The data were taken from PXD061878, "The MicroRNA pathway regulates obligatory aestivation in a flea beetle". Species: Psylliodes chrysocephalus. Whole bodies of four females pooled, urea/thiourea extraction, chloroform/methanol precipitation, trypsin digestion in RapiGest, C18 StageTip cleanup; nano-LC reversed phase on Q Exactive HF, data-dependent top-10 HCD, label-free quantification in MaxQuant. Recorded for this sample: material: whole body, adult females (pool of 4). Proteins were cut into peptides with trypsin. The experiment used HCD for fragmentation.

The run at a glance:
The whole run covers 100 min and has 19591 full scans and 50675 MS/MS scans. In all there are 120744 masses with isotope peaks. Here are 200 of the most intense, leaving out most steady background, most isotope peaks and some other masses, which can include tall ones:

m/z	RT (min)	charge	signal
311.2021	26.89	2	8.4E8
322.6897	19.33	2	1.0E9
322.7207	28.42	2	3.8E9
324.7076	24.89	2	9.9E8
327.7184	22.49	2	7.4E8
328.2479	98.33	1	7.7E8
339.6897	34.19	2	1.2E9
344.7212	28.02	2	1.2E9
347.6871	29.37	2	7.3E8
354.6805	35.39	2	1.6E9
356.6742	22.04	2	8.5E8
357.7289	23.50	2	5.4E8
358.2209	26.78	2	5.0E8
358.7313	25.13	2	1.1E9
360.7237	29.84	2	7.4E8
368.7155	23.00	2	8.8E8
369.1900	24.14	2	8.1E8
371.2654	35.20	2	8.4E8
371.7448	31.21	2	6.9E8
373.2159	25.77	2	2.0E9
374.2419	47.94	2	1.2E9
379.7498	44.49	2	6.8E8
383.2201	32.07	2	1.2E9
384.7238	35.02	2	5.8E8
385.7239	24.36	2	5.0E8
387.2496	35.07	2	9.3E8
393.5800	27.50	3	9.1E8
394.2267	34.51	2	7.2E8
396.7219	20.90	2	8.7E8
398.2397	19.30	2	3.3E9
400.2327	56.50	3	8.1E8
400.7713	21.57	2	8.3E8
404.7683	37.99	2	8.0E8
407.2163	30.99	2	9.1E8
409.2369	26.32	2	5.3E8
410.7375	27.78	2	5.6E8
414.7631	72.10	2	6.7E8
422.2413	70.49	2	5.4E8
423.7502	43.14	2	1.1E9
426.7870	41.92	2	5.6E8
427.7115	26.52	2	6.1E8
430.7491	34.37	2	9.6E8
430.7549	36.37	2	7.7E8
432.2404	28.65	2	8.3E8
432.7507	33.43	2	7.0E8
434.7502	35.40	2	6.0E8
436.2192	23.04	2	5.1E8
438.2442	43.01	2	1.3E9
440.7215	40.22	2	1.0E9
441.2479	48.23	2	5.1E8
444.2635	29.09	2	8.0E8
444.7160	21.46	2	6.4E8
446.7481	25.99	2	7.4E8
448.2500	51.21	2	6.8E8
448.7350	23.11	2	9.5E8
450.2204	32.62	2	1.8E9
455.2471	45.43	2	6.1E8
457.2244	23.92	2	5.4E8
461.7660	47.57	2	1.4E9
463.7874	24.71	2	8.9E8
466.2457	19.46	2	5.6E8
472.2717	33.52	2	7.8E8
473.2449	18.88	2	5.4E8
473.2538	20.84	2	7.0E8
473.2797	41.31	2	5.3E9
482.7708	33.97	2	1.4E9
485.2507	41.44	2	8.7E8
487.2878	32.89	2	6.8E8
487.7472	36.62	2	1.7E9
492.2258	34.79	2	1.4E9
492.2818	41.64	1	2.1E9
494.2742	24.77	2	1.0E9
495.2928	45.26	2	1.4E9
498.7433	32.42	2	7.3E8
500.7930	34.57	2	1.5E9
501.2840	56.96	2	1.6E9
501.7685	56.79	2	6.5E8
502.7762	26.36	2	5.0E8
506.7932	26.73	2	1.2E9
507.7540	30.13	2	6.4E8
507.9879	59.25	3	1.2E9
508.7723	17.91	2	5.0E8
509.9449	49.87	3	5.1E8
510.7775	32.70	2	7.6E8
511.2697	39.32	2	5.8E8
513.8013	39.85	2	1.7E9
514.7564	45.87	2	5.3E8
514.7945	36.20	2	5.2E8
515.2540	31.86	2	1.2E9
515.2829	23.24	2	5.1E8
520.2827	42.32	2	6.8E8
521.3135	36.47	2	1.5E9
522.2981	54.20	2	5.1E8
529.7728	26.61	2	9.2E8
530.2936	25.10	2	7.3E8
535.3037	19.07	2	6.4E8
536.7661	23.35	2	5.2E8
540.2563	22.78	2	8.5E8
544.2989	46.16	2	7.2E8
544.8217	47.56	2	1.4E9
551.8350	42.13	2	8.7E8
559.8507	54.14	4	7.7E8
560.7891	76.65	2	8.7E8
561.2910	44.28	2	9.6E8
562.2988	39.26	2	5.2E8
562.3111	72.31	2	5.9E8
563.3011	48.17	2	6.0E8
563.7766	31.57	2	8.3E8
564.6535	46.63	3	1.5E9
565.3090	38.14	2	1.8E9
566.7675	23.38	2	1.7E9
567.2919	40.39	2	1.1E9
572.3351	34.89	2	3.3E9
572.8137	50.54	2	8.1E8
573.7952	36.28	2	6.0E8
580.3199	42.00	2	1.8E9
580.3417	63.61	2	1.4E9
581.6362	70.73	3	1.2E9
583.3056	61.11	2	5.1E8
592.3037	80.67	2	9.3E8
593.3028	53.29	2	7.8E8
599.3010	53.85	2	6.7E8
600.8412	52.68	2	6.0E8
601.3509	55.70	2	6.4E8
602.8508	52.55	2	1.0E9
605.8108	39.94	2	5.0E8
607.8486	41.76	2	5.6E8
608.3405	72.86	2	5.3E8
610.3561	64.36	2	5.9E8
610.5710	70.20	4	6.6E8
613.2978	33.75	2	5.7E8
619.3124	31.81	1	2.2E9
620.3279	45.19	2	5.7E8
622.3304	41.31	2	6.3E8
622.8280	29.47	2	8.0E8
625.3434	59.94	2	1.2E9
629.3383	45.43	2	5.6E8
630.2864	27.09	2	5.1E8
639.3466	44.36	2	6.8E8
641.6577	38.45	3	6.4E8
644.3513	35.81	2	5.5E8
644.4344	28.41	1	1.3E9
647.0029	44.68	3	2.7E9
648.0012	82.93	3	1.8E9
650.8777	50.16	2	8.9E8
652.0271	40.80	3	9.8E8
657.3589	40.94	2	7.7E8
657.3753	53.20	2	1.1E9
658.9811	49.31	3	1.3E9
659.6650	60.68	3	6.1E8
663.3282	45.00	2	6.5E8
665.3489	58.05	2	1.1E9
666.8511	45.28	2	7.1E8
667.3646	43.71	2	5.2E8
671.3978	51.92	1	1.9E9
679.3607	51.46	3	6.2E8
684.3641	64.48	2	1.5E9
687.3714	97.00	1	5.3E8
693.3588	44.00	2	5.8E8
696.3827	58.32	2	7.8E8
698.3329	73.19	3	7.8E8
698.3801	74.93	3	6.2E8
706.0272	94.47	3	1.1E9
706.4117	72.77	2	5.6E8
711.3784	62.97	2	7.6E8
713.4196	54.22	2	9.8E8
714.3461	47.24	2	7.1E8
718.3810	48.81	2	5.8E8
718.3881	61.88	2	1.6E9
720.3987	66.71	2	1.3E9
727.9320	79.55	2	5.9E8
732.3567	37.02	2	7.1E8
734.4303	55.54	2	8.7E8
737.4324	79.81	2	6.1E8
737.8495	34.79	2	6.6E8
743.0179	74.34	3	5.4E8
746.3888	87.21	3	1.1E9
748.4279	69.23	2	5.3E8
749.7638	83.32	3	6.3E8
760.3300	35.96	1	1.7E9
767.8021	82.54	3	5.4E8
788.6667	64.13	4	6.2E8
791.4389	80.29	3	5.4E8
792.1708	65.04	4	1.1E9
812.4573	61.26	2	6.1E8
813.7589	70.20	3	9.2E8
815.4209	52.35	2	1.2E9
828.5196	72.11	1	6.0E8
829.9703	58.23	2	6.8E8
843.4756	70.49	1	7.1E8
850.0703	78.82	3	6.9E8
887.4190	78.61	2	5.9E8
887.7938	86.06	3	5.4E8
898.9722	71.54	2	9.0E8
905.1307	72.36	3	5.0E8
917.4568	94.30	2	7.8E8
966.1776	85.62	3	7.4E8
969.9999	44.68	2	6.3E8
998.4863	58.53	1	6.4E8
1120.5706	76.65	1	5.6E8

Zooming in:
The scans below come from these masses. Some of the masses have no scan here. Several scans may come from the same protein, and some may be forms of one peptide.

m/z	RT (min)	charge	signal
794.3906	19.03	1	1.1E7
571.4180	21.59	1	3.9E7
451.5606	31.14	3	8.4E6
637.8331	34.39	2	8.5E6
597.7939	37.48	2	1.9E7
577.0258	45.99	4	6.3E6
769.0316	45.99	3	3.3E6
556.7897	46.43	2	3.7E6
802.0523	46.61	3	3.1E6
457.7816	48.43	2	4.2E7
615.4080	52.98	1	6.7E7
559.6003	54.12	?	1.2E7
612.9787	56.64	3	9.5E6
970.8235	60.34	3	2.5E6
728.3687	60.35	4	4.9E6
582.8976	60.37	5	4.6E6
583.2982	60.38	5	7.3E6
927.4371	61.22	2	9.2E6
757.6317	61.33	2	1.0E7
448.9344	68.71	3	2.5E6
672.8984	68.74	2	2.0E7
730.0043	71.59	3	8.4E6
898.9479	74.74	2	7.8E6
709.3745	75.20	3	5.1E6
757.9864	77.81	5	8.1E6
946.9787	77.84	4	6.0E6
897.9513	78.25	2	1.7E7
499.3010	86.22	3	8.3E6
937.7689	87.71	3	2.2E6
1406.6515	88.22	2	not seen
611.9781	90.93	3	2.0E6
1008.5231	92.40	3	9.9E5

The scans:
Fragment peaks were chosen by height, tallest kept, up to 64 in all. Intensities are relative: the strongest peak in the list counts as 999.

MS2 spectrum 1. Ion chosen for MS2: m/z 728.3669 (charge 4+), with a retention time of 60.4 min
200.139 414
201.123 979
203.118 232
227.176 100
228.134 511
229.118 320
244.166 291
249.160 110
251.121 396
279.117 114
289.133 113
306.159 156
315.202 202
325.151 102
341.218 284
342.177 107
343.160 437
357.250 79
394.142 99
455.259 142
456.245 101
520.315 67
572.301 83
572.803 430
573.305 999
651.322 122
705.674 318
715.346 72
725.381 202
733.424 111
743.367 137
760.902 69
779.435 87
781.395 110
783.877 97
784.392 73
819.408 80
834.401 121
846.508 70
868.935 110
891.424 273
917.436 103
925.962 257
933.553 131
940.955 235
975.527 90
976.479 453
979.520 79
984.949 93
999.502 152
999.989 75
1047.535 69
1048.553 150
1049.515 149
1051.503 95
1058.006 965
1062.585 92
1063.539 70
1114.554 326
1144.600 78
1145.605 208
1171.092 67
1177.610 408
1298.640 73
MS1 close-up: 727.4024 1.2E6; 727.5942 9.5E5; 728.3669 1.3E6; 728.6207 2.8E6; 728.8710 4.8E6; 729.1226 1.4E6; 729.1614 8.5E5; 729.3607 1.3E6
Interpreted peaks: 725.38 is y7, 975.53 is y9, 1298.64 is y12, 715.35 is y13²⁺, 783.88 is y14²⁺, 834.40 is y15²⁺, 891.42 is y16²⁺, 940.96 is y17²⁺, 976.48 is y18²⁺, 651.32 is y18³⁺, 1058.01 is y19²⁺, 705.67 is y19³⁺, 1114.55 is y20²⁺, 743.37 is y20³⁺, 1171.09 is y21²⁺, 229.12 is b2, 343.16 is b3, 456.25 is b4, 325.15 is b3-H2O, 779.44 is b7-NH3, 201.12 is a2, 200.14 is int LN-CO, 227.18 is int LI, 228.13 is int LN, 341.22 is int LNL, 342.18 is int NLN, 455.26 is int LNLN
Possible identities:
* DLNLNLIYAVNTHMHADHITGSGYLK [99%]

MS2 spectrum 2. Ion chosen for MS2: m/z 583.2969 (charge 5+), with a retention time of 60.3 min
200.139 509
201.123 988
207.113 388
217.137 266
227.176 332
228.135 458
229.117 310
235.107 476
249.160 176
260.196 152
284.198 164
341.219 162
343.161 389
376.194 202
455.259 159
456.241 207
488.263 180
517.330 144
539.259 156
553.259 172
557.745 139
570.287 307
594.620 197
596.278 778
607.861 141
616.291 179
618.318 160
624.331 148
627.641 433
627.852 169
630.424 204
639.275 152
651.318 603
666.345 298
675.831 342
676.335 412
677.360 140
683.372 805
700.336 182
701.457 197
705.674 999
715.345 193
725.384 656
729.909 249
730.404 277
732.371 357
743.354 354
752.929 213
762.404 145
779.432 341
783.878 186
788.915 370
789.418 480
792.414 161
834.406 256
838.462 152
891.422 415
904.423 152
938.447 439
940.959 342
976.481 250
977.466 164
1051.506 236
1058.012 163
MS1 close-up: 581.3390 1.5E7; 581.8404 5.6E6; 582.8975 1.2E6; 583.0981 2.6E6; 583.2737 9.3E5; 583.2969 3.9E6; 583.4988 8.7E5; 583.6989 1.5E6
Interpreted peaks: 260.20 is y2, 624.33 is y6, 725.38 is y7, 838.46 is y8, 488.26 is y9²⁺, 715.35 is y13²⁺, 783.88 is y14²⁺, 834.41 is y15²⁺, 891.42 is y16²⁺, 594.62 is y16³⁺, 940.96 is y17²⁺, 627.64 is y17³⁺, 976.48 is y18²⁺, 651.32 is y18³⁺, 1058.01 is y19²⁺, 705.67 is y19³⁺, 743.35 is y20³⁺, 229.12 is b2, 343.16 is b3, 456.24 is b4, 570.29 is b5, 683.37 is b6, 553.26 is b5-NH3, 666.35 is b6-NH3, 779.43 is b7-NH3, 201.12 is a2, 200.14 is int LN-CO, 207.11 is int YA-CO, 227.18 is int LI, 228.14 is int LN, 235.11 is int YA, 341.22 is int LNL, 455.26 is int LNLN
Possible identities:
* DLNLNLIYAVNTHMHADHITGSGYLK selected as M+2 [99%]

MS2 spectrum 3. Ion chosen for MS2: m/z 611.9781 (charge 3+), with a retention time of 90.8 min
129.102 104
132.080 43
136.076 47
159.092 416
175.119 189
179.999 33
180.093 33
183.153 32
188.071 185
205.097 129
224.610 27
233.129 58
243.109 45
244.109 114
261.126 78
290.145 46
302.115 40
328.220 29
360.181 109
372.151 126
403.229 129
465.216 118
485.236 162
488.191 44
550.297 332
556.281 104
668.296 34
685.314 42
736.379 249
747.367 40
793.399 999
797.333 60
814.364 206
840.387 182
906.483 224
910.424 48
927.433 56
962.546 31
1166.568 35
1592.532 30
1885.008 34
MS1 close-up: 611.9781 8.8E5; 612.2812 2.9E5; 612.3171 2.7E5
Interpreted peaks: no assignments
Possible identities: none found
Seems to contain ions of: NQELAEELLGWFLDR (3+, m/z 611.64): 175.12 is y1, 243.11 is b2, 290.15 is y2, 372.15 is b3, 403.23 is y3, 485.24 is b4, 550.30 is y4, 685.31 is b6, 736.38 is y5, 793.40 is y6, 906.48 is y7

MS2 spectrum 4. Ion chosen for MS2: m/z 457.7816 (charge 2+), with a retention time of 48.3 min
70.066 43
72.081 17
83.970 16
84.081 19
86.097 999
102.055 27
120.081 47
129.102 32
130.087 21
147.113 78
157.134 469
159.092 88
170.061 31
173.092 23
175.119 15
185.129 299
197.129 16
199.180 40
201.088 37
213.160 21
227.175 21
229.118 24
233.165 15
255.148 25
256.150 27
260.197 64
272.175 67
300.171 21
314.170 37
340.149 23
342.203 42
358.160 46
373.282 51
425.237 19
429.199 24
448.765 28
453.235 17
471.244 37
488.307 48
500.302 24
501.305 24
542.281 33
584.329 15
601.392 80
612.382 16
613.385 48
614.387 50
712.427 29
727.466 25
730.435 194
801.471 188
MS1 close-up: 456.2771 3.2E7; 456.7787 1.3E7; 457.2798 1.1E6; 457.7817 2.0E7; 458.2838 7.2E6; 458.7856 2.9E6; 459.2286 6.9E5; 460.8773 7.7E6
Interpreted peaks: 147.11 is y1, 260.20 is y2, 373.28 is y3, 488.31 is y4, 601.39 is y5, 730.44 is y6, 801.47 is y7, 185.13 is b2, 314.17 is b3, 542.28 is b5, 129.10 is y1-H2O, 130.09 is y1-NH3, 712.43 is y6-H2O, 157.13 is a2, 173.09 is int AE-CO, 199.18 is int LL-CO, 201.09 is int AE, 227.18 is int LL, 229.12 is int LD, 340.15 is int ELD-H2O, 342.20 is int LDL, 358.16 is int ELD, 429.20 is int AELD, 471.24 is int ELDL, 84.08 is K-NH3 immonium, 86.10 is L/I immonium, 102.06 is E immonium
Possible identities:
* LAELDLLK [98%]

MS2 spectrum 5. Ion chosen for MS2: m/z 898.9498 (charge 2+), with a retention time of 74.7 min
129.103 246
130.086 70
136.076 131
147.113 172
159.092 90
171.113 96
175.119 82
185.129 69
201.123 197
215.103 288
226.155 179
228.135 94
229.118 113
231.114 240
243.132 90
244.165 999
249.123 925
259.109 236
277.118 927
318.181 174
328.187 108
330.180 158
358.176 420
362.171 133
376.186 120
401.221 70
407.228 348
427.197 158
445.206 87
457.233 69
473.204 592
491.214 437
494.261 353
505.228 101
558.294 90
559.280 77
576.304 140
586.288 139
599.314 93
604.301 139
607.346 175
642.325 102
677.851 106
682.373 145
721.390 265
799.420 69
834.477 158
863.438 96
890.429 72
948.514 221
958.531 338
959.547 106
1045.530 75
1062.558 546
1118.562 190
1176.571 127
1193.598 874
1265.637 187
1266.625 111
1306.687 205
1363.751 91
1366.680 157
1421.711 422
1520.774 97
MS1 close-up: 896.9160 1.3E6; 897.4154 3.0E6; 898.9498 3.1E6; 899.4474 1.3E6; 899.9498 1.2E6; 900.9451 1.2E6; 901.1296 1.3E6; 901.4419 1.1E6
Interpreted peaks: 147.11 is y1, 244.17 is y2, 407.23 is y3, 494.26 is y4, 607.35 is y5, 721.39 is y6, 834.48 is y7, 948.51 is y8, 1062.56 is y9, 1193.60 is y10, 1306.69 is y11, 1421.71 is y12, 1520.77 is y13, 277.12 is b2, 376.19 is b3, 491.21 is b4, 604.30 is b5, 129.10 is y1-H2O, 130.09 is y1-NH3, 226.16 is y2-H2O, 1045.53 is y9-NH3, 1176.57 is y10-NH3, 259.11 is b2-H2O, 358.18 is b3-H2O, 473.20 is b4-H2O, 586.29 is b5-H2O, 249.12 is a2, 576.30 is a5, 890.43 is parent-NH3²⁺, 201.12 is int LS, 215.10 is int VD, 228.14 is int NL, 229.12 is int DI, 328.19 is int VDI, 362.17 is int FVD, 136.08 is Y immonium
Possible identities:
* EFVDIMNNLNLSYPK [99%]

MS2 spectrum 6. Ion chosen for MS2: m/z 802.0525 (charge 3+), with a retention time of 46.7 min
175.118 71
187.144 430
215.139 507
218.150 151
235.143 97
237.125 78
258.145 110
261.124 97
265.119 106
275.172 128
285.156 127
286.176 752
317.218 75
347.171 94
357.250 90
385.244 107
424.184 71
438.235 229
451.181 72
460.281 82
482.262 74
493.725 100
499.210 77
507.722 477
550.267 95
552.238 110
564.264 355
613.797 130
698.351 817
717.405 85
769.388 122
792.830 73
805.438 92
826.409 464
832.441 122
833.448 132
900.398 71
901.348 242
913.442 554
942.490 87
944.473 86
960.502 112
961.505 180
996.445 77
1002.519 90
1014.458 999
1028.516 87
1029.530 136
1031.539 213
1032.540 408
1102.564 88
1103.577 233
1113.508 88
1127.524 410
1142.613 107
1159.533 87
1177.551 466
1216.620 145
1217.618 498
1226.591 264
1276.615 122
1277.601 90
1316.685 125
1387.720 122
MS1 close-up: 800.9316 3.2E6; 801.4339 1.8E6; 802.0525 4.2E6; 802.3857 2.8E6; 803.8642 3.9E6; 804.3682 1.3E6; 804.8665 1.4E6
Interpreted peaks: 275.17 is y2, 438.24 is y3, 698.35 is y5, 769.39 is y6, 826.41 is y7, 913.44 is y8, 1177.55 is y10, 1276.62 is y11, 901.35 is b8, 451.18 is b8²⁺, 507.72 is b9²⁺, 1127.52 is b10, 564.26 is b10²⁺, 1226.59 is b11, 613.80 is b11²⁺, 258.15 is y2-NH3, 1159.53 is y10-H2O, 552.24 is b5-H2O, 499.21 is b9-NH3²⁺, 237.13 is int YT-CO, 261.12 is int PY, 265.12 is int YT, 424.18 is int PYY
Possible identities:
* NPDKDSDELLVYTSGAPYYQK selected as M+1 [99%]

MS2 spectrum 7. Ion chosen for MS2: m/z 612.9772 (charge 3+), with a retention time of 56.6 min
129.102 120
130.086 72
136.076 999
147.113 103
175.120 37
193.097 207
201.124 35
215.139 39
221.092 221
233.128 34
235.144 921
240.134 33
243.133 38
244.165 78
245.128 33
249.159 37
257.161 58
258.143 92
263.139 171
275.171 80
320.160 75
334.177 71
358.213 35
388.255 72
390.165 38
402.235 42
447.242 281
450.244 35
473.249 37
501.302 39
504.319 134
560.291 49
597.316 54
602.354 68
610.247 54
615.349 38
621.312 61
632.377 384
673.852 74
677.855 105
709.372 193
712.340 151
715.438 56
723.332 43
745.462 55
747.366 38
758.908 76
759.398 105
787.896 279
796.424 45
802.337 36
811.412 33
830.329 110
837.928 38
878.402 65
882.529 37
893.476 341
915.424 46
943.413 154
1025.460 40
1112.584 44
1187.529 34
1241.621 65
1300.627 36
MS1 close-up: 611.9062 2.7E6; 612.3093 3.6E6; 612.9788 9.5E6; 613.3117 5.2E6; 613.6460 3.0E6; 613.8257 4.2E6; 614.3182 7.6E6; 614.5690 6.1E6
Interpreted peaks: 147.11 is y1, 275.17 is y2, 388.26 is y3, 632.38 is y5, 745.46 is y6, 882.53 is y7, 1112.58 is y9, 1241.62 is y10, 621.31 is y10²⁺, 677.86 is y11²⁺, 787.90 is y13²⁺, 263.14 is b2, 320.16 is b3, 129.10 is y1-H2O, 130.09 is y1-NH3, 257.16 is y2-H2O, 258.14 is y2-NH3, 615.35 is y5-NH3, 245.13 is b2-H2O, 1187.53 is b10-H2O, 235.14 is a2, 193.10 is int GY-CO, 215.14 is int IE-CO, 221.09 is int GY, 243.13 is int IE, 334.18 is int GYI, 358.21 is int IPF, 136.08 is Y immonium
Possible identities:
* YVGYIEDDHIPFLQK [99%]

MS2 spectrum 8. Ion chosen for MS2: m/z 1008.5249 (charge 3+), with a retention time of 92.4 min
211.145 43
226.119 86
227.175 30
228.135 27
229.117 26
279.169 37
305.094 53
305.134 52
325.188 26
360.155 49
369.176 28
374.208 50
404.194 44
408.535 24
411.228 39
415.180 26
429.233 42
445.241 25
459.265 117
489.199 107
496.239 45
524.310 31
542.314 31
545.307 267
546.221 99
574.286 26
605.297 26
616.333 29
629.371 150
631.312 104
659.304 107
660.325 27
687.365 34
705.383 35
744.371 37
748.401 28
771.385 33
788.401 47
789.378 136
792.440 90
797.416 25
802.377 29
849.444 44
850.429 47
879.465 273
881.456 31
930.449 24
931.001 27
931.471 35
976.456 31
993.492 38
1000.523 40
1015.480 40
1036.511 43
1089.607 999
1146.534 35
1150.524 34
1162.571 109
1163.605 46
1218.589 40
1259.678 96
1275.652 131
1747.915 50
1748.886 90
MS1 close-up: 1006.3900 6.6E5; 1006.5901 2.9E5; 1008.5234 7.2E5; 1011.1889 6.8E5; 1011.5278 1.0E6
Interpreted peaks: 459.27 is y5, 629.37 is y7, 792.44 is y8, 879.47 is y9, 1089.61 is y11, 545.31 is y11²⁺, 1747.92 is y17, 931.00 is y18²⁺, 415.18 is b4, 789.38 is b7, 1162.57 is b10, 1275.65 is b11, 496.24 is b5-H2O, 211.15 is int LP, 226.12 is int QP, 227.18 is int IL, 228.14 is int GIG, 360.16 is int PDF, 374.21 is int PYI, 489.20 is int PDFE, 546.22 is int PDFEG, 659.30 is int PDFEGL
Possible identities:
* EEGVVFQPYILPDFEGLPISYGIGGLGR selected as M+1 [90%]

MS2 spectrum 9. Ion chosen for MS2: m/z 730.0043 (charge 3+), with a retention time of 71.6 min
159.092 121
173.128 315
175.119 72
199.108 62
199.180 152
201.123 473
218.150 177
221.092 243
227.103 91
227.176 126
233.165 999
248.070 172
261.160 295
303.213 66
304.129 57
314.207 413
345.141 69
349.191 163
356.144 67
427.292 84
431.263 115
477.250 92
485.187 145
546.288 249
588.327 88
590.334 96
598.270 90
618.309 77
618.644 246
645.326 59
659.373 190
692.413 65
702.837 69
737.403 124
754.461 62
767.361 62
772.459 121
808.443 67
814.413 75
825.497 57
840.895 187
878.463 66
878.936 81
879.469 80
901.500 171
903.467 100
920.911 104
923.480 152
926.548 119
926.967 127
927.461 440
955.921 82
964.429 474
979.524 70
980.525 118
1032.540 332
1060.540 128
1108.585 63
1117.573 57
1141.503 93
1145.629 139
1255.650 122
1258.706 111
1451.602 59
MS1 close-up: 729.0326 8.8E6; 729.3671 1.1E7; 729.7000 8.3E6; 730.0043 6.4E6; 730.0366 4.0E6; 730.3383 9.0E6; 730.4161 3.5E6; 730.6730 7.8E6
Interpreted peaks: 218.15 is y2, 349.19 is y3, 477.25 is y4, 590.33 is y5, 737.40 is y6, 923.48 is y7, 1060.54 is y8, 645.33 is y10²⁺, 702.84 is y11²⁺, 767.36 is y12²⁺, 840.90 is y13²⁺, 920.91 is y14²⁺, 964.43 is y15²⁺, 261.16 is b2, 1451.60 is b11, 201.12 is y2-NH3, 955.92 is y15-NH3²⁺, 233.17 is a2, 345.14 is int DTQ, 159.09 is W immonium
Possible identities:
* FLSC[Carbamidomethyl]FEDTQHWFLQMAK [99%]

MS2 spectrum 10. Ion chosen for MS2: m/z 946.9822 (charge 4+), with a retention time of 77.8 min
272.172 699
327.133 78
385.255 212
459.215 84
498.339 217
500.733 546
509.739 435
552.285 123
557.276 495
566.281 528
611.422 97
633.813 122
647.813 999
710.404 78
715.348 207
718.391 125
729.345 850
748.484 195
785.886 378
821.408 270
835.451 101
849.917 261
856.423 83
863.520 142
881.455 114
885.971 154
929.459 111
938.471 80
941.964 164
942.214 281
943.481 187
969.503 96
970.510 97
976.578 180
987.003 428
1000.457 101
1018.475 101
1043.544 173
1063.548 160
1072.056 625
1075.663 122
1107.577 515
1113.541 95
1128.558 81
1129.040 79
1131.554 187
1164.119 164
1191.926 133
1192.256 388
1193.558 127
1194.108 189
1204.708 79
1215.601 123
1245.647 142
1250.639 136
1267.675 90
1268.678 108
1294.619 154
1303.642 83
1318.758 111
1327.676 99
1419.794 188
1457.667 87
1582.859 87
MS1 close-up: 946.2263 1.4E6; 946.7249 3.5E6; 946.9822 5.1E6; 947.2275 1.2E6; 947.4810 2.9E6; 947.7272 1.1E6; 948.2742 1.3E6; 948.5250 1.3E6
Interpreted peaks: 272.17 is y2, 385.26 is y3, 498.34 is y4, 611.42 is y5, 748.48 is y6, 1075.66 is y9, 1204.71 is y10, 1318.76 is y11, 1419.79 is y12, 710.40 is y12²⁺, 1582.86 is y13, 835.45 is y14²⁺, 885.97 is y15²⁺, 943.48 is y16²⁺, 987.00 is y17²⁺, 1043.54 is y18²⁺, 1072.06 is y19²⁺, 1107.58 is y20²⁺, 1164.12 is y21²⁺, 1245.65 is y22²⁺, 459.22 is b9²⁺, 1018.48 is b10, 509.74 is b10²⁺, 1131.55 is b11, 566.28 is b11²⁺, 1294.62 is b12, 647.81 is b12²⁺, 729.35 is b13²⁺, 785.89 is b14²⁺, 821.41 is b15²⁺, 849.92 is b16²⁺, 1063.55 is y19-NH3²⁺, 1000.46 is b10-H2O, 500.73 is b10-H2O²⁺, 1113.54 is b11-H2O, 557.28 is b11-H2O²⁺, 327.13 is int YY
Possible identities:
* HQSAHLDAGTIYYLAGLSDTSYTNEVLDHILIPR selected as M+1 [99%]

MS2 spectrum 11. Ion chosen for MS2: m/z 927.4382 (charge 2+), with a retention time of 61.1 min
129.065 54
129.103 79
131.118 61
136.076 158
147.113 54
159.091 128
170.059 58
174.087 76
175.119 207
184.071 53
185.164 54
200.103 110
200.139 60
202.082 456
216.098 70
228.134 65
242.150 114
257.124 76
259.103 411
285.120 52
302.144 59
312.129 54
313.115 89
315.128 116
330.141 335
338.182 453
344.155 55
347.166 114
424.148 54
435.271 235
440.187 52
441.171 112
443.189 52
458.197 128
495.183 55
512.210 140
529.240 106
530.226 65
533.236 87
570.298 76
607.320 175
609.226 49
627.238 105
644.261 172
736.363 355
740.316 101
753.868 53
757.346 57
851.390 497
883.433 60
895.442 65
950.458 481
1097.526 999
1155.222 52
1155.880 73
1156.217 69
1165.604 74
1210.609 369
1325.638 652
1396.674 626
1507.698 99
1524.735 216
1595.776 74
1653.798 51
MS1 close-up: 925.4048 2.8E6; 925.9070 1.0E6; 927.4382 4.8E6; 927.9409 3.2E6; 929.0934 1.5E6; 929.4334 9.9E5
Interpreted peaks: 175.12 is y1, 435.27 is y3, 607.32 is y5, 736.36 is y6, 851.39 is y7, 950.46 is y8, 1097.53 is y9, 1210.61 is y10, 1325.64 is y11, 1396.67 is y12, 1524.74 is y13, 1595.78 is y14, 202.08 is b2, 259.10 is b3, 330.14 is b4, 458.20 is b5, 529.24 is b6, 644.26 is b7, 757.35 is b8, 1507.70 is y13-NH3, 753.87 is y13-H2O²⁺, 184.07 is b2-H2O, 312.13 is b4-H2O, 313.12 is b4-NH3, 440.19 is b5-H2O, 441.17 is b5-NH3, 512.21 is b6-NH3, 627.24 is b7-NH3, 740.32 is b8-NH3, 174.09 is a2, 302.14 is a4, 129.07 is int GA, 200.10 is int AQ, 216.10 is int SGA, 257.12 is int GAQ, 315.13 is int QAD, 344.16 is int SGAQ
Possible identities:
* NSGAQADIFVDEGDFIR [99%]

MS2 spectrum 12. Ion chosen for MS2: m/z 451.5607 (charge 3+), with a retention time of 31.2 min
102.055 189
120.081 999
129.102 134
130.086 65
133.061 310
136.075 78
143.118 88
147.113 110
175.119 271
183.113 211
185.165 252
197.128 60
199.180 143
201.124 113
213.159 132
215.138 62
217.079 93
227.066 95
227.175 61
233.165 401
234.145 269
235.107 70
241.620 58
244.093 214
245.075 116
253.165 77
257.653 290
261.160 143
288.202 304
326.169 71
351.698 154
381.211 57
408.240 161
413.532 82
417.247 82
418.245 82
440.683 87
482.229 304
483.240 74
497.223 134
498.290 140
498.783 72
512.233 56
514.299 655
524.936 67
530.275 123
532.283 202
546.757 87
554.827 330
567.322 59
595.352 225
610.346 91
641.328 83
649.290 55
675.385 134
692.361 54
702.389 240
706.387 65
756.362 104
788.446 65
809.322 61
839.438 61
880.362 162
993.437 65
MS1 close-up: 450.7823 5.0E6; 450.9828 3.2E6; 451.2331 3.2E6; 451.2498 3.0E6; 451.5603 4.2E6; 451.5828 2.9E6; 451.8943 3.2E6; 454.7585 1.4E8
Interpreted peaks: 147.11 is y1, 234.15 is y2, 512.23 is y4, 649.29 is y5, 809.32 is y6, 880.36 is y7, 440.68 is y7²⁺, 993.44 is y8, 497.22 is y8²⁺, 546.76 is y9²⁺, 261.16 is b2, 129.10 is y1-H2O, 130.09 is y1-NH3, 233.17 is a2, 120.08 is F immonium, 136.08 is Y immonium
Possible identities:
* FLVLAC[Carbamidomethyl]HYDSK [99%]

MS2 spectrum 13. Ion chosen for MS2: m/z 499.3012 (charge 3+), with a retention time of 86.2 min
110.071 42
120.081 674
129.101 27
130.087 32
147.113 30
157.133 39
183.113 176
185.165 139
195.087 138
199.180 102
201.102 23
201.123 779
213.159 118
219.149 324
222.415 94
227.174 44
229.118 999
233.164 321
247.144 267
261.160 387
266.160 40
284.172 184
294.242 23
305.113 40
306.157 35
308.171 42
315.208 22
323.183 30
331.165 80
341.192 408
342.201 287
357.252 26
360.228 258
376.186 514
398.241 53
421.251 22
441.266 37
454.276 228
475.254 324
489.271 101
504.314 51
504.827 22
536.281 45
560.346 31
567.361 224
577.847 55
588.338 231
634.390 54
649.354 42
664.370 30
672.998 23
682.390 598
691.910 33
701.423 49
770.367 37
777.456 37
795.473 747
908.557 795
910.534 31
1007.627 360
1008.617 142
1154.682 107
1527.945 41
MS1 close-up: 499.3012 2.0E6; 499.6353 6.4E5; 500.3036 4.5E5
Interpreted peaks: 147.11 is y1, 284.17 is y2, 341.19 is y3, 454.28 is y4, 567.36 is y5, 682.39 is y6, 795.47 is y7, 398.24 is y7²⁺, 908.56 is y8, 1007.63 is y9, 504.31 is y9²⁺, 1154.68 is y10, 577.85 is y10²⁺, 634.39 is y11²⁺, 691.91 is y12²⁺, 229.12 is b2, 342.20 is b3, 489.27 is b4, 588.34 is b5, 701.42 is b6, 129.10 is y1-H2O, 130.09 is y1-NH3, 266.16 is y2-H2O, 323.18 is y3-H2O, 664.37 is y6-H2O, 777.46 is y7-H2O, 201.12 is a2, 560.35 is a5, 185.17 is int VL-CO, 195.09 is int GH, 199.18 is int LL-CO, 213.16 is int VL, 219.15 is int FV-CO, 227.17 is int LL, 233.16 is int LF-CO, 247.14 is int FV, 261.16 is int LF, 308.17 is int IGH, 360.23 is int LFV, 376.19 is int DLF, 475.25 is int DLFV, 110.07 is H immonium, 120.08 is F immonium
Possible identities:
* IDLFVLLDLIGHK [99%]

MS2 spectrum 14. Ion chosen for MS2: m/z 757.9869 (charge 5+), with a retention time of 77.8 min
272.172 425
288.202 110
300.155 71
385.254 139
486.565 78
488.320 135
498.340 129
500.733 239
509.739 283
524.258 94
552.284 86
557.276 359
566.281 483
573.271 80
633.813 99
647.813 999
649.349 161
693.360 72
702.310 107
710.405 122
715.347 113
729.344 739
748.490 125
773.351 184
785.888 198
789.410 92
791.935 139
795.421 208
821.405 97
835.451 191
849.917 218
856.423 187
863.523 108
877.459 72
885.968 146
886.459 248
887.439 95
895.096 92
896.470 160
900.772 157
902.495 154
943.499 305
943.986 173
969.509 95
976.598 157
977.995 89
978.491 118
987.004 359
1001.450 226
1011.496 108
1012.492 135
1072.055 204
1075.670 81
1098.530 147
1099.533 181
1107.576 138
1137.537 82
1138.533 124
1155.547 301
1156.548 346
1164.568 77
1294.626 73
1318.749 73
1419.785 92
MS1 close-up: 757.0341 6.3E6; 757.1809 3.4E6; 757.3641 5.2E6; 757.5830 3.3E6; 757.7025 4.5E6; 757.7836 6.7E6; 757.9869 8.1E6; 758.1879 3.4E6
Interpreted peaks: 272.17 is y2, 385.25 is y3, 498.34 is y4, 748.49 is y6, 976.60 is y8, 1075.67 is y9, 1318.75 is y11, 1419.79 is y12, 710.41 is y12²⁺, 791.94 is y13²⁺, 835.45 is y14²⁺, 885.97 is y15²⁺, 987.00 is y17²⁺, 1072.06 is y19²⁺, 1107.58 is y20²⁺, 509.74 is b10²⁺, 566.28 is b11²⁺, 1294.63 is b12, 647.81 is b12²⁺, 729.34 is b13²⁺, 486.57 is b13³⁺, 785.89 is b14²⁺, 524.26 is b14³⁺, 821.41 is b15²⁺, 849.92 is b16²⁺, 877.46 is y15-NH3²⁺, 978.00 is y17-H2O²⁺, 978.49 is y17-NH3²⁺, 1001.45 is b10-NH3, 500.73 is b10-H2O²⁺, 557.28 is b11-H2O²⁺, 300.16 is int LDA
Possible identities:
* HQSAHLDAGTIYYLAGLSDTSYTNEVLDHILIPR selected as M+2 [99%]

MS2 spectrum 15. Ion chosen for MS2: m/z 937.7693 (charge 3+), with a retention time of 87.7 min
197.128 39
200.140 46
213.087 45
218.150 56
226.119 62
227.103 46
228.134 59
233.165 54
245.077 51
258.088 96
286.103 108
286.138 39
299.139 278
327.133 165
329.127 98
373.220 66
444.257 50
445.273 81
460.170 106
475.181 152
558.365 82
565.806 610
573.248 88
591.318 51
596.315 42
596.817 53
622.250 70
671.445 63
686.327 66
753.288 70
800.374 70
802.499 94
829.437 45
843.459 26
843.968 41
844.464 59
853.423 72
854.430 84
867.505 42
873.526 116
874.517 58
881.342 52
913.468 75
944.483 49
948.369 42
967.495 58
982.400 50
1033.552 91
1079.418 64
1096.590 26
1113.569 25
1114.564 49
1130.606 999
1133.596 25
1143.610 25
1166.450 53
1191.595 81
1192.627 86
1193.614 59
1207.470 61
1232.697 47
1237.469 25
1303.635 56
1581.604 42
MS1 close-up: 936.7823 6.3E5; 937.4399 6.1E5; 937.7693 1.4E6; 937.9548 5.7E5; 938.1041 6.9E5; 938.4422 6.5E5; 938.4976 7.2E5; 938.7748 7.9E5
Interpreted peaks: 218.15 is y2, 445.27 is y4, 558.37 is y5, 671.45 is y6, 802.50 is y7, 873.53 is y8, 1033.55 is y9, 1130.61 is y10, 565.81 is y10²⁺, 327.13 is b2, 948.37 is b7, 1079.42 is b8, 1207.47 is b10, 1581.60 is b14, 200.14 is y2-H2O, 1113.57 is y10-NH3, 299.14 is a2, 197.13 is int VP, 213.09 is int PD, 228.13 is int LN, 258.09 is int PC[Carbamidomethyl], 329.13 is int PC[Carbamidomethyl]A, 460.17 is int PC[Carbamidomethyl]AM, 475.18 is int PDFD, 573.25 is int PC[Carbamidomethyl]AMI, 622.25 is int PDFDF, 753.29 is int PDFDFM, 1114.56 is y10-NH3 iso1
Possible identities:
* YYPDFDFMGATDSAVPC[Carbamidomethyl]AMILNLAK selected as M+1 [99%]

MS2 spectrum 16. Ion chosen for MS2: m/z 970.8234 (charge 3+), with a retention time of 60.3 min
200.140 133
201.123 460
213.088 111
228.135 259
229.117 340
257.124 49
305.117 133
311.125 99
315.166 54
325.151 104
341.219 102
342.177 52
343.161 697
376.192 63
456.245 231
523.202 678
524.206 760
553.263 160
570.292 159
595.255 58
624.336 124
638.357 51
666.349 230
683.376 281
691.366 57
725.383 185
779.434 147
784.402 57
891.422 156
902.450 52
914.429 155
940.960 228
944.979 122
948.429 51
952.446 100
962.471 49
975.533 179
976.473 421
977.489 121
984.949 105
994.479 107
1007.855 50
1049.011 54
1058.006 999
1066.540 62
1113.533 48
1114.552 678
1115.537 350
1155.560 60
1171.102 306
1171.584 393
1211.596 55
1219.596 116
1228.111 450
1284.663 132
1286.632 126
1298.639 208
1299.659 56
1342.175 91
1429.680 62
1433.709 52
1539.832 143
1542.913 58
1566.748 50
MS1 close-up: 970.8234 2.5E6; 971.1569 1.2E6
The same neutral mass as scan 1, at another charge and at about the same time. Shared peaks include that scan's y9, y12, y16²⁺, y17²⁺, y18²⁺, y19²⁺, y20²⁺ and y21²⁺.
Interpreted peaks: 624.34 is y6, 725.38 is y7, 975.53 is y9, 1298.64 is y12, 1429.68 is y13, 1566.75 is y14, 891.42 is y16²⁺, 940.96 is y17²⁺, 976.47 is y18²⁺, 1058.01 is y19²⁺, 1114.55 is y20²⁺, 1171.10 is y21²⁺, 1228.11 is y22²⁺, 1284.66 is y23²⁺, 229.12 is b2, 343.16 is b3, 456.25 is b4, 570.29 is b5, 683.38 is b6, 1049.01 is y19-H2O²⁺, 1219.60 is y22-NH3²⁺, 325.15 is b3-H2O, 553.26 is b5-NH3, 666.35 is b6-NH3, 779.43 is b7-NH3, 902.45 is b16-NH3²⁺, 201.12 is a2, 315.17 is a3, 200.14 is int LN-CO, 228.14 is int LN, 341.22 is int LNL, 342.18 is int NLN
Possible identities:
* DLNLNLIYAVNTHMHADHITGSGYLK [99%]

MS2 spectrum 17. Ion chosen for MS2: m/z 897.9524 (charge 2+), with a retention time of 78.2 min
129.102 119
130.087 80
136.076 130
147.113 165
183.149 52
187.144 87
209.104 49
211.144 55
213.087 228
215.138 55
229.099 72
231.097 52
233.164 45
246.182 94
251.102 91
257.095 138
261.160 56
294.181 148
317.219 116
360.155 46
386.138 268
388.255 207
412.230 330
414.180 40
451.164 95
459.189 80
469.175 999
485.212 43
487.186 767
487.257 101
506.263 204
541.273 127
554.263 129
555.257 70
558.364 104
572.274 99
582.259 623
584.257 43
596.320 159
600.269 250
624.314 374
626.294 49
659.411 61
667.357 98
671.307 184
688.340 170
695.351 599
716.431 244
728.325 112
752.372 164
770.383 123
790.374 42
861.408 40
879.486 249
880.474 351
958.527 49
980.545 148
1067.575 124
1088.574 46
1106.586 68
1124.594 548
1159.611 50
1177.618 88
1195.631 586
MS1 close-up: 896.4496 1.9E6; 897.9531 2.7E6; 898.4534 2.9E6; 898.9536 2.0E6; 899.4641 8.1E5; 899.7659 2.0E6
Interpreted peaks: no assignments
Possible identities: no reliable match

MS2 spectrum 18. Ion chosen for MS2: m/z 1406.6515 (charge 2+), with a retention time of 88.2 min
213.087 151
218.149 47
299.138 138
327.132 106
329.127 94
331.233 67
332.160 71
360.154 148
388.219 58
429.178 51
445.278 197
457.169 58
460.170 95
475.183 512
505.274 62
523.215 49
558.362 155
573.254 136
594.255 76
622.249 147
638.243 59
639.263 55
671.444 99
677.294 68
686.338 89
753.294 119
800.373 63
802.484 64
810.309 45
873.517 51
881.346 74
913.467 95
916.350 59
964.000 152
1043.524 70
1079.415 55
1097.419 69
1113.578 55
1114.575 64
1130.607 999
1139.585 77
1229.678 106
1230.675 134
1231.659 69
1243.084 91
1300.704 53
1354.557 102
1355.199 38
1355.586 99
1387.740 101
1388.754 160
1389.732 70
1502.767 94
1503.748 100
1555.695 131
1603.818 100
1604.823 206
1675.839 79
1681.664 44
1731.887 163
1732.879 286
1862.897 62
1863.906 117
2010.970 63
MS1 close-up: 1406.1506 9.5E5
Interpreted peaks: 218.15 is y2, 331.23 is y3, 445.28 is y4, 558.36 is y5, 671.44 is y6, 802.48 is y7, 873.52 is y8, 1130.61 is y10, 1229.68 is y11, 1300.70 is y12, 1387.74 is y13, 1502.77 is y14, 1603.82 is y15, 1731.89 is y17, 1862.90 is y18, 327.13 is b2, 1079.42 is b8, 1113.58 is y10-NH3, 299.14 is a2, 329.13 is int PC[Carbamidomethyl]A, 360.15 is int PDF, 460.17 is int PC[Carbamidomethyl]AM, 475.18 is int PDFD, 523.22 is int YPDF, 573.25 is int PC[Carbamidomethyl]AMI, 622.25 is int PDFDF, 686.34 is int PC[Carbamidomethyl]AMIL, 753.29 is int PDFDFM, 1114.58 is y10-NH3 iso1, 1230.68 is y11 iso1, 1388.75 is y13 iso1, 1604.82 is y15 iso1, 1732.88 is y17 iso1, 1863.91 is y18 iso1
Possible identities:
* YYPDFDFMGATDSAVPC[Carbamidomethyl]AMILNLAK selected as M+2 [99%]

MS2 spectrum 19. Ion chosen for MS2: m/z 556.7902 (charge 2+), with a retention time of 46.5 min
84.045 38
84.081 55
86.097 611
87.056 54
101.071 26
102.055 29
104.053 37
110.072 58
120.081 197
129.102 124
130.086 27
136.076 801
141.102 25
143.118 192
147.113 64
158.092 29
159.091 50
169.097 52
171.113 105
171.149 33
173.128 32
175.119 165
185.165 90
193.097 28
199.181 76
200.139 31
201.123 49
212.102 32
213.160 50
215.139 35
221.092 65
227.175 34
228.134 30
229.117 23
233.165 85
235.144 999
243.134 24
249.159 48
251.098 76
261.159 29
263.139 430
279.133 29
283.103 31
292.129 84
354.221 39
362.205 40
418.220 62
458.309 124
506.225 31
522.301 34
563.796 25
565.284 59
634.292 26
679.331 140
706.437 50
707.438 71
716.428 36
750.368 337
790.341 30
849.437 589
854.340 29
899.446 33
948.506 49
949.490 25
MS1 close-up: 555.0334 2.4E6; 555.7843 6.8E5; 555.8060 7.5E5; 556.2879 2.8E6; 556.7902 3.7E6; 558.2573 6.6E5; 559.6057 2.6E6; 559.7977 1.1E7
Interpreted peaks: 175.12 is y1, 418.22 is y3, 565.28 is y4, 679.33 is y5, 750.37 is y6, 849.44 is y7, 948.51 is y8, 263.14 is b2, 362.21 is b3, 158.09 is y1-NH3, 235.14 is a2, 143.12 is int VA-CO, 171.11 is int VA, 87.06 is N immonium, 120.08 is F immonium, 136.08 is Y immonium, 159.09 is W immonium
Possible identities:
* YVVANFGWR selected as M+1 [99%]

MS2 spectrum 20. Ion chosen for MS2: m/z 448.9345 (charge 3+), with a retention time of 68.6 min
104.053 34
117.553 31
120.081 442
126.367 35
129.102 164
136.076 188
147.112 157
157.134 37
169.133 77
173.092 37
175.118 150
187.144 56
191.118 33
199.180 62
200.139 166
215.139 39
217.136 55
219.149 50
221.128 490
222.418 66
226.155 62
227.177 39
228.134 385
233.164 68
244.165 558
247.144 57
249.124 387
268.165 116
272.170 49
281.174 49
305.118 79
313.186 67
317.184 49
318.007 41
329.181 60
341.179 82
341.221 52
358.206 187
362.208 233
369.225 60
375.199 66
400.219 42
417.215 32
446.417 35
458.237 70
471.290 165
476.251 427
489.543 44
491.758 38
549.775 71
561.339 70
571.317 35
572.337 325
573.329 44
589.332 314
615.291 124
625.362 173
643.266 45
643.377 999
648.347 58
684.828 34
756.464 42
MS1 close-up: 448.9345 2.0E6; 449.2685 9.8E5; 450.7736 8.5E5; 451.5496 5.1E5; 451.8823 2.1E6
Interpreted peaks: 147.11 is y1, 244.17 is y2, 358.21 is y3, 471.29 is y4, 572.34 is y5, 643.38 is y6, 756.46 is y7, 249.12 is b2, 362.21 is b3, 476.25 is b4, 589.33 is b5, 129.10 is y1-H2O, 226.16 is y2-H2O, 341.18 is y3-NH3, 625.36 is y6-H2O, 313.19 is y6-H2O²⁺, 458.24 is b4-H2O, 571.32 is b5-H2O, 221.13 is a2, 561.34 is a5, 173.09 is int AT, 187.14 is int TL-CO, 199.18 is int II-CO, 200.14 is int IN-CO, 215.14 is int TL, 227.18 is int II, 228.13 is int IN, 329.18 is int TLN, 341.22 is int INI, 400.22 is int ATLN, 120.08 is F immonium
Possible identities:
* TFINIIATLNPK [99%]

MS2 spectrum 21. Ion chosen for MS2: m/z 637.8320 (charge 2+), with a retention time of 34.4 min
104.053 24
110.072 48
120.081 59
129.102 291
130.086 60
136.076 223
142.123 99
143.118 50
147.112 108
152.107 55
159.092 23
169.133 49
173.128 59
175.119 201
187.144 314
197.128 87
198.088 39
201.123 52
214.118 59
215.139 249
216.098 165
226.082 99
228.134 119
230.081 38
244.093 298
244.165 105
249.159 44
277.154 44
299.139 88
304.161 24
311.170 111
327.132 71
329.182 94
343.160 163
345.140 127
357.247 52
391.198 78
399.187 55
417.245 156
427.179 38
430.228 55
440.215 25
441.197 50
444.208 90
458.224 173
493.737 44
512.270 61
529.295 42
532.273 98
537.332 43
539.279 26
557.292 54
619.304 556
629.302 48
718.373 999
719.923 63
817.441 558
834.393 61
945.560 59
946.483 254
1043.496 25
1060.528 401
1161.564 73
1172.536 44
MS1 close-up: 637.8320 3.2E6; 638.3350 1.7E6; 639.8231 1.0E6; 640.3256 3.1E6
Interpreted peaks: 175.12 is y1, 304.16 is y2, 417.25 is y3, 532.27 is y4, 619.30 is y5, 718.37 is y6, 817.44 is y7, 946.48 is y8, 1060.53 is y9, 1161.56 is y10, 215.14 is b2, 329.18 is b3, 458.22 is b4, 557.29 is b5, 1043.50 is y9-NH3, 197.13 is b2-H2O, 311.17 is b3-H2O, 440.22 is b4-H2O, 441.20 is b4-NH3, 539.28 is b5-H2O, 187.14 is a2, 430.23 is a4, 529.30 is a5, 198.09 is int TN-H2O, 216.10 is int TN, 226.08 is int NE-H2O, 244.09 is int NE, 327.13 is int TNE-H2O, 343.16 is int NEV, 345.14 is int TNE, 444.21 is int TNEV
Possible identities:
* LTNEVVSDLER [99%]

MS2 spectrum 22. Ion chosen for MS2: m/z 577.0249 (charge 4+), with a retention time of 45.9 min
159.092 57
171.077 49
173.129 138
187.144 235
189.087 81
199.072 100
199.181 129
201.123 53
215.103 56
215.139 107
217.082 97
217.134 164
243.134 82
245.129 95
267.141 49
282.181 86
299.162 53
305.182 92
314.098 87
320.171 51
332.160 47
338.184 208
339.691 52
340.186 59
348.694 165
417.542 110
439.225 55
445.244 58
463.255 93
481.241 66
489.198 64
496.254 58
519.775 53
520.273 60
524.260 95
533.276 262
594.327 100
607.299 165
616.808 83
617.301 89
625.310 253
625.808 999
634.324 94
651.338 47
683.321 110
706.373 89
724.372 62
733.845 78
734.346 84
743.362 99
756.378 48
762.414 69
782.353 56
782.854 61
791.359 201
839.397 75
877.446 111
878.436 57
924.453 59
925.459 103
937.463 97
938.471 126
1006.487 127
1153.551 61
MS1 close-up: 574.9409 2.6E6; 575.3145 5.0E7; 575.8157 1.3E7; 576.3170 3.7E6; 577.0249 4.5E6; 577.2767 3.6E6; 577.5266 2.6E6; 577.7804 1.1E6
Interpreted peaks: 305.18 is y3, 533.28 is y5, 267.14 is y5²⁺, 634.32 is y6, 762.41 is y7, 877.45 is y8, 439.23 is y8²⁺, 1006.49 is y9, 1153.55 is y10, 625.81 is y11²⁺, 417.54 is y11³⁺, 683.32 is y12²⁺, 733.85 is y13²⁺, 791.36 is y14²⁺, 201.12 is b2, 338.18 is b3, 524.26 is b4, 625.31 is b5, 724.37 is b6, 839.40 is b7, 617.30 is y6-NH3, 616.81 is y11-H2O²⁺, 782.35 is y14-H2O²⁺, 782.85 is y14-NH3²⁺, 320.17 is b3-H2O, 607.30 is b5-H2O, 706.37 is b6-H2O, 173.13 is a2, 189.09 is int DT-CO, 199.07 is int DT-H2O, 215.10 is int VD, 217.08 is int DT, 217.13 is int PF-CO, 245.13 is int PF, 489.20 is int DPFE, 159.09 is W immonium, 734.35 is y13²⁺ iso1
Possible identities:
* SLHWTVDTDPFEDKTPMGTK [99%]

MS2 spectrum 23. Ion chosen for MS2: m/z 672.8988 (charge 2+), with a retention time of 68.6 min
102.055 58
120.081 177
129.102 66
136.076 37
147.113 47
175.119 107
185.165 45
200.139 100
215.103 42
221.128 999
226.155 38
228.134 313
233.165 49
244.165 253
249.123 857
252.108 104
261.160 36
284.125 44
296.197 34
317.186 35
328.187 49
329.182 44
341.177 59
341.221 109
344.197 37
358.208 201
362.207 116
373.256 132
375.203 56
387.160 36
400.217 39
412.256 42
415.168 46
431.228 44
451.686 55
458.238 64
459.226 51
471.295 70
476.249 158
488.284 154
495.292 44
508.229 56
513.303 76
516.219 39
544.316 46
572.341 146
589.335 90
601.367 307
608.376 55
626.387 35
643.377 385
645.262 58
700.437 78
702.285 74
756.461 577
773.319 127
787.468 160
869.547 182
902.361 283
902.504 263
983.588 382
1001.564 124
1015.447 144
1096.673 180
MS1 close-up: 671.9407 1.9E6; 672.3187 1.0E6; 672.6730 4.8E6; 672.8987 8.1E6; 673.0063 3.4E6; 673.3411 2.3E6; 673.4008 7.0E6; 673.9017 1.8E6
Same neutral mass as scan 20, at another charge and at about the same time. Shared peaks include scan 20's b5, y1, y2, y3, y4, y5, y6 and y7.
Interpreted peaks: 147.11 is y1, 244.17 is y2, 358.21 is y3, 471.30 is y4, 572.34 is y5, 643.38 is y6, 756.46 is y7, 869.55 is y8, 983.59 is y9, 1096.67 is y10, 249.12 is b2, 362.21 is b3, 476.25 is b4, 589.34 is b5, 129.10 is y1-H2O, 226.16 is y2-H2O, 344.20 is b3-H2O, 458.24 is b4-H2O, 459.23 is b4-NH3, 221.13 is a2, 200.14 is int IN-CO, 228.13 is int IN, 233.17 is int FI-CO, 261.16 is int FI, 329.18 is int TLN, 341.22 is int INI, 375.20 is int FIN, 400.22 is int ATLN, 412.26 is int NIIA, 488.28 is int FINI, 120.08 is F immonium
Possible identities:
* TFINIIATLNPK [99%]

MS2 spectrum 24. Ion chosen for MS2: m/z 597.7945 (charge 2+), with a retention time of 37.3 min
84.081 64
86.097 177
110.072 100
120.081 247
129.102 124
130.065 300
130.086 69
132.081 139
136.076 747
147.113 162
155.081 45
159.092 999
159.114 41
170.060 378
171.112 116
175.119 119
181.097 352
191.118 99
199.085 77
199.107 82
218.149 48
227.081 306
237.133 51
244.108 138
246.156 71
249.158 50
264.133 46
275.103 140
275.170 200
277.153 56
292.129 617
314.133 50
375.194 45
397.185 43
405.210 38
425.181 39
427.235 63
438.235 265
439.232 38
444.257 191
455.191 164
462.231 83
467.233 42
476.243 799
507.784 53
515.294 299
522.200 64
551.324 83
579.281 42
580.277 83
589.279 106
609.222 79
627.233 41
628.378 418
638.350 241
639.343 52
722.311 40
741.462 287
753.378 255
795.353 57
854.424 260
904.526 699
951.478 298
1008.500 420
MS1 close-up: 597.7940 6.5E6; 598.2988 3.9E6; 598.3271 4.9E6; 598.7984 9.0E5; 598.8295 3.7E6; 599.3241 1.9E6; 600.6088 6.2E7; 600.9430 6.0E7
Interpreted peaks: 147.11 is y1, 218.15 is y2, 275.17 is y3, 438.24 is y4, 551.32 is y5, 638.35 is y6, 753.38 is y7, 854.42 is y8, 951.48 is y9, 476.24 is y9²⁺, 1008.50 is y10, 244.11 is b2, 129.10 is y1-H2O, 130.09 is y1-NH3, 467.23 is y9-H2O²⁺, 589.28 is parent-NH3²⁺, 155.08 is int GP, 171.11 is int PT-CO, 181.10 is int PT-H2O, 199.11 is int PT, 249.16 is int IY-CO, 277.15 is int IY, 292.13 is int YGA, 314.13 is int PTD, 405.21 is int IYGA, 84.08 is K-NH3 immonium, 86.10 is L/I immonium, 136.08 is Y immonium, 159.09 is W immonium
Possible identities:
* WGPTDSIYGAK [99%]

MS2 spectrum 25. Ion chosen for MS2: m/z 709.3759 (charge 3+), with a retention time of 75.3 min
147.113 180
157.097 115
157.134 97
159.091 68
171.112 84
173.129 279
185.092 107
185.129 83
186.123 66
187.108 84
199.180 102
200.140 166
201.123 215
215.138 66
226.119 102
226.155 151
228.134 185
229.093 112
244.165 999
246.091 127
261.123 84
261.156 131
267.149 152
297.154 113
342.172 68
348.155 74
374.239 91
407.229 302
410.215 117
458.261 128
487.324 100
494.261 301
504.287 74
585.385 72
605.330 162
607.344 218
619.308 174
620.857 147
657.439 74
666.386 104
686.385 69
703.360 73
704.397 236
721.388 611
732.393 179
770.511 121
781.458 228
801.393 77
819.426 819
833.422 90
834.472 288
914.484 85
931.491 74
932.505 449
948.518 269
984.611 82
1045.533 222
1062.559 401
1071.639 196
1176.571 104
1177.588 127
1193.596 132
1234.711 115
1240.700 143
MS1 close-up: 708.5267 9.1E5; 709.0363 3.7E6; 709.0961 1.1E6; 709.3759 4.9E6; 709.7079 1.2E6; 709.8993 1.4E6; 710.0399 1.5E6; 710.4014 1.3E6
Interpreted peaks: 147.11 is y1, 244.17 is y2, 407.23 is y3, 494.26 is y4, 607.34 is y5, 721.39 is y6, 834.47 is y7, 948.52 is y8, 1062.56 is y9, 1193.60 is y10, 201.12 is b2, 458.26 is b4, 605.33 is b5, 704.40 is b6, 819.43 is b7, 410.22 is b7²⁺, 932.51 is b8, 1177.59 is b10, 226.16 is y2-H2O, 931.49 is y8-NH3, 1176.57 is y10-NH3, 686.39 is b6-H2O, 1045.53 is b9-H2O, 173.13 is a2, 703.36 is parent-NH3³⁺, 200.14 is int NL-CO, 228.13 is int NL, 229.09 is int NN, 246.09 is int MN, 261.12 is int YP, 348.16 is int SYP
Possible identities:
* SLKEFVDIMNNLNLSYPK selected as M+1 [99%]

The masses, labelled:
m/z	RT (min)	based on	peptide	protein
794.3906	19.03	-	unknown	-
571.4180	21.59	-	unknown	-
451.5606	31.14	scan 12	FLVLAC[Carbamidomethyl]HYDSK	Glutaminyl-peptide cyclotransferase (A0A9P0GEV3)
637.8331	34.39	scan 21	LTNEVVSDLER	Glutaminyl-peptide cyclotransferase (A0A9P0GEV3)
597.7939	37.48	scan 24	WGPTDSIYGAK	Glutaminyl-peptide cyclotransferase (A0A9P0GEV3)
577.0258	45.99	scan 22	SLHWTVDTDPFEDKTPMGTK	Glutaminyl-peptide cyclotransferase (A0A9P0GEV3)
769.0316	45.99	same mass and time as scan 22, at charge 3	SLHWTVDTDPFEDKTPMGTK	Glutaminyl-peptide cyclotransferase (A0A9P0GEV3)
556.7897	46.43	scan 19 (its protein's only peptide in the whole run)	YVVANFGWR selected as M+1	Prostaglandin reductase 1 (A0A9P0G8T5) (rests on one peptide)
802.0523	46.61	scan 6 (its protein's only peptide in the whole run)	NPDKDSDELLVYTSGAPYYQK selected as M+1	Uncharacterized protein (A0A9P0DCC4) (rests on one peptide)
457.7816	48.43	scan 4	LAELDLLK	Glutaminyl-peptide cyclotransferase (A0A9P0GEV3)
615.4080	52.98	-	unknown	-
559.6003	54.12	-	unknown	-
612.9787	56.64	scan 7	YVGYIEDDHIPFLQK	Glutaminyl-peptide cyclotransferase (A0A9P0GEV3)
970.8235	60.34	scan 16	DLNLNLIYAVNTHMHADHITGSGYLK	Persulfide dioxygenase ETHE1, mitochondrial (A0A9P0CHT2)
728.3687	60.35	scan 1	DLNLNLIYAVNTHMHADHITGSGYLK	Persulfide dioxygenase ETHE1, mitochondrial (A0A9P0CHT2)
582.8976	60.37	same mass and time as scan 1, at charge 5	DLNLNLIYAVNTHMHADHITGSGYLK	Persulfide dioxygenase ETHE1, mitochondrial (A0A9P0CHT2)
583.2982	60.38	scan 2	DLNLNLIYAVNTHMHADHITGSGYLK selected as M+2	Persulfide dioxygenase ETHE1, mitochondrial (A0A9P0CHT2)
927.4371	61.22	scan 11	NSGAQADIFVDEGDFIR	Persulfide dioxygenase ETHE1, mitochondrial (A0A9P0CHT2)
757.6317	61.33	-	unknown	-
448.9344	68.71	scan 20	TFINIIATLNPK	Glutaminyl-peptide cyclotransferase (A0A9P0GEV3)
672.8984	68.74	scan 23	TFINIIATLNPK	Glutaminyl-peptide cyclotransferase (A0A9P0GEV3)
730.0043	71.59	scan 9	FLSC[Carbamidomethyl]FEDTQHWFLQMAK	Glutaminyl-peptide cyclotransferase (A0A9P0GEV3)
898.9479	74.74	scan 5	EFVDIMNNLNLSYPK	Persulfide dioxygenase ETHE1, mitochondrial (A0A9P0CHT2)
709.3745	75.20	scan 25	SLKEFVDIMNNLNLSYPK selected as M+1	Persulfide dioxygenase ETHE1, mitochondrial (A0A9P0CHT2)
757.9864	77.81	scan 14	HQSAHLDAGTIYYLAGLSDTSYTNEVLDHILIPR selected as M+2	Glutaminyl-peptide cyclotransferase (A0A9P0GEV3)
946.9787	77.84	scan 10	HQSAHLDAGTIYYLAGLSDTSYTNEVLDHILIPR selected as M+1	Glutaminyl-peptide cyclotransferase (A0A9P0GEV3)
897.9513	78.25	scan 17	unknown	-
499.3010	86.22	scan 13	IDLFVLLDLIGHK	Glutaminyl-peptide cyclotransferase (A0A9P0GEV3)
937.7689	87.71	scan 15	YYPDFDFMGATDSAVPC[Carbamidomethyl]AMILNLAK selected as M+1	Glutaminyl-peptide cyclotransferase (A0A9P0GEV3)
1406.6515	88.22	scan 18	YYPDFDFMGATDSAVPC[Carbamidomethyl]AMILNLAK selected as M+2	Glutaminyl-peptide cyclotransferase (A0A9P0GEV3)
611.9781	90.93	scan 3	unknown	-
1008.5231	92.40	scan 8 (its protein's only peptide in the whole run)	EEGVVFQPYILPDFEGLPISYGIGGLGR selected as M+1	Prostaglandin reductase 1 (A0A9P0G8T5) (rests on one peptide)

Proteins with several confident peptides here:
- Scans 1, 2, 5, 11, 16 and 25: 4 peptides of Persulfide dioxygenase ETHE1, mitochondrial (PSYICH_LOCUS4897, A0A9P0CHT2). These scans cover residues 76-101, 113-129 and 226-243 of its 281 residues.
- Scans 4, 7, 9, 10, 12, 13, 14, 15, 18, 20, 21, 22, 23 and 24: 11 peptides of Glutaminyl-peptide cyclotransferase (PSYICH_LOCUS7866, A0A9P0GEV3). These scans cover residues 30-63, 83-114, 118-153, 184-194, 209-232, 236-252, 257-264 and 276-290 of its 353 residues.
- Scans 8 and 19: 2 peptides of Prostaglandin reductase 1 (PSYICH_LOCUS2883, A0A9P0G8T5). These scans cover residues 159-167 and 176-203 of its 407 residues.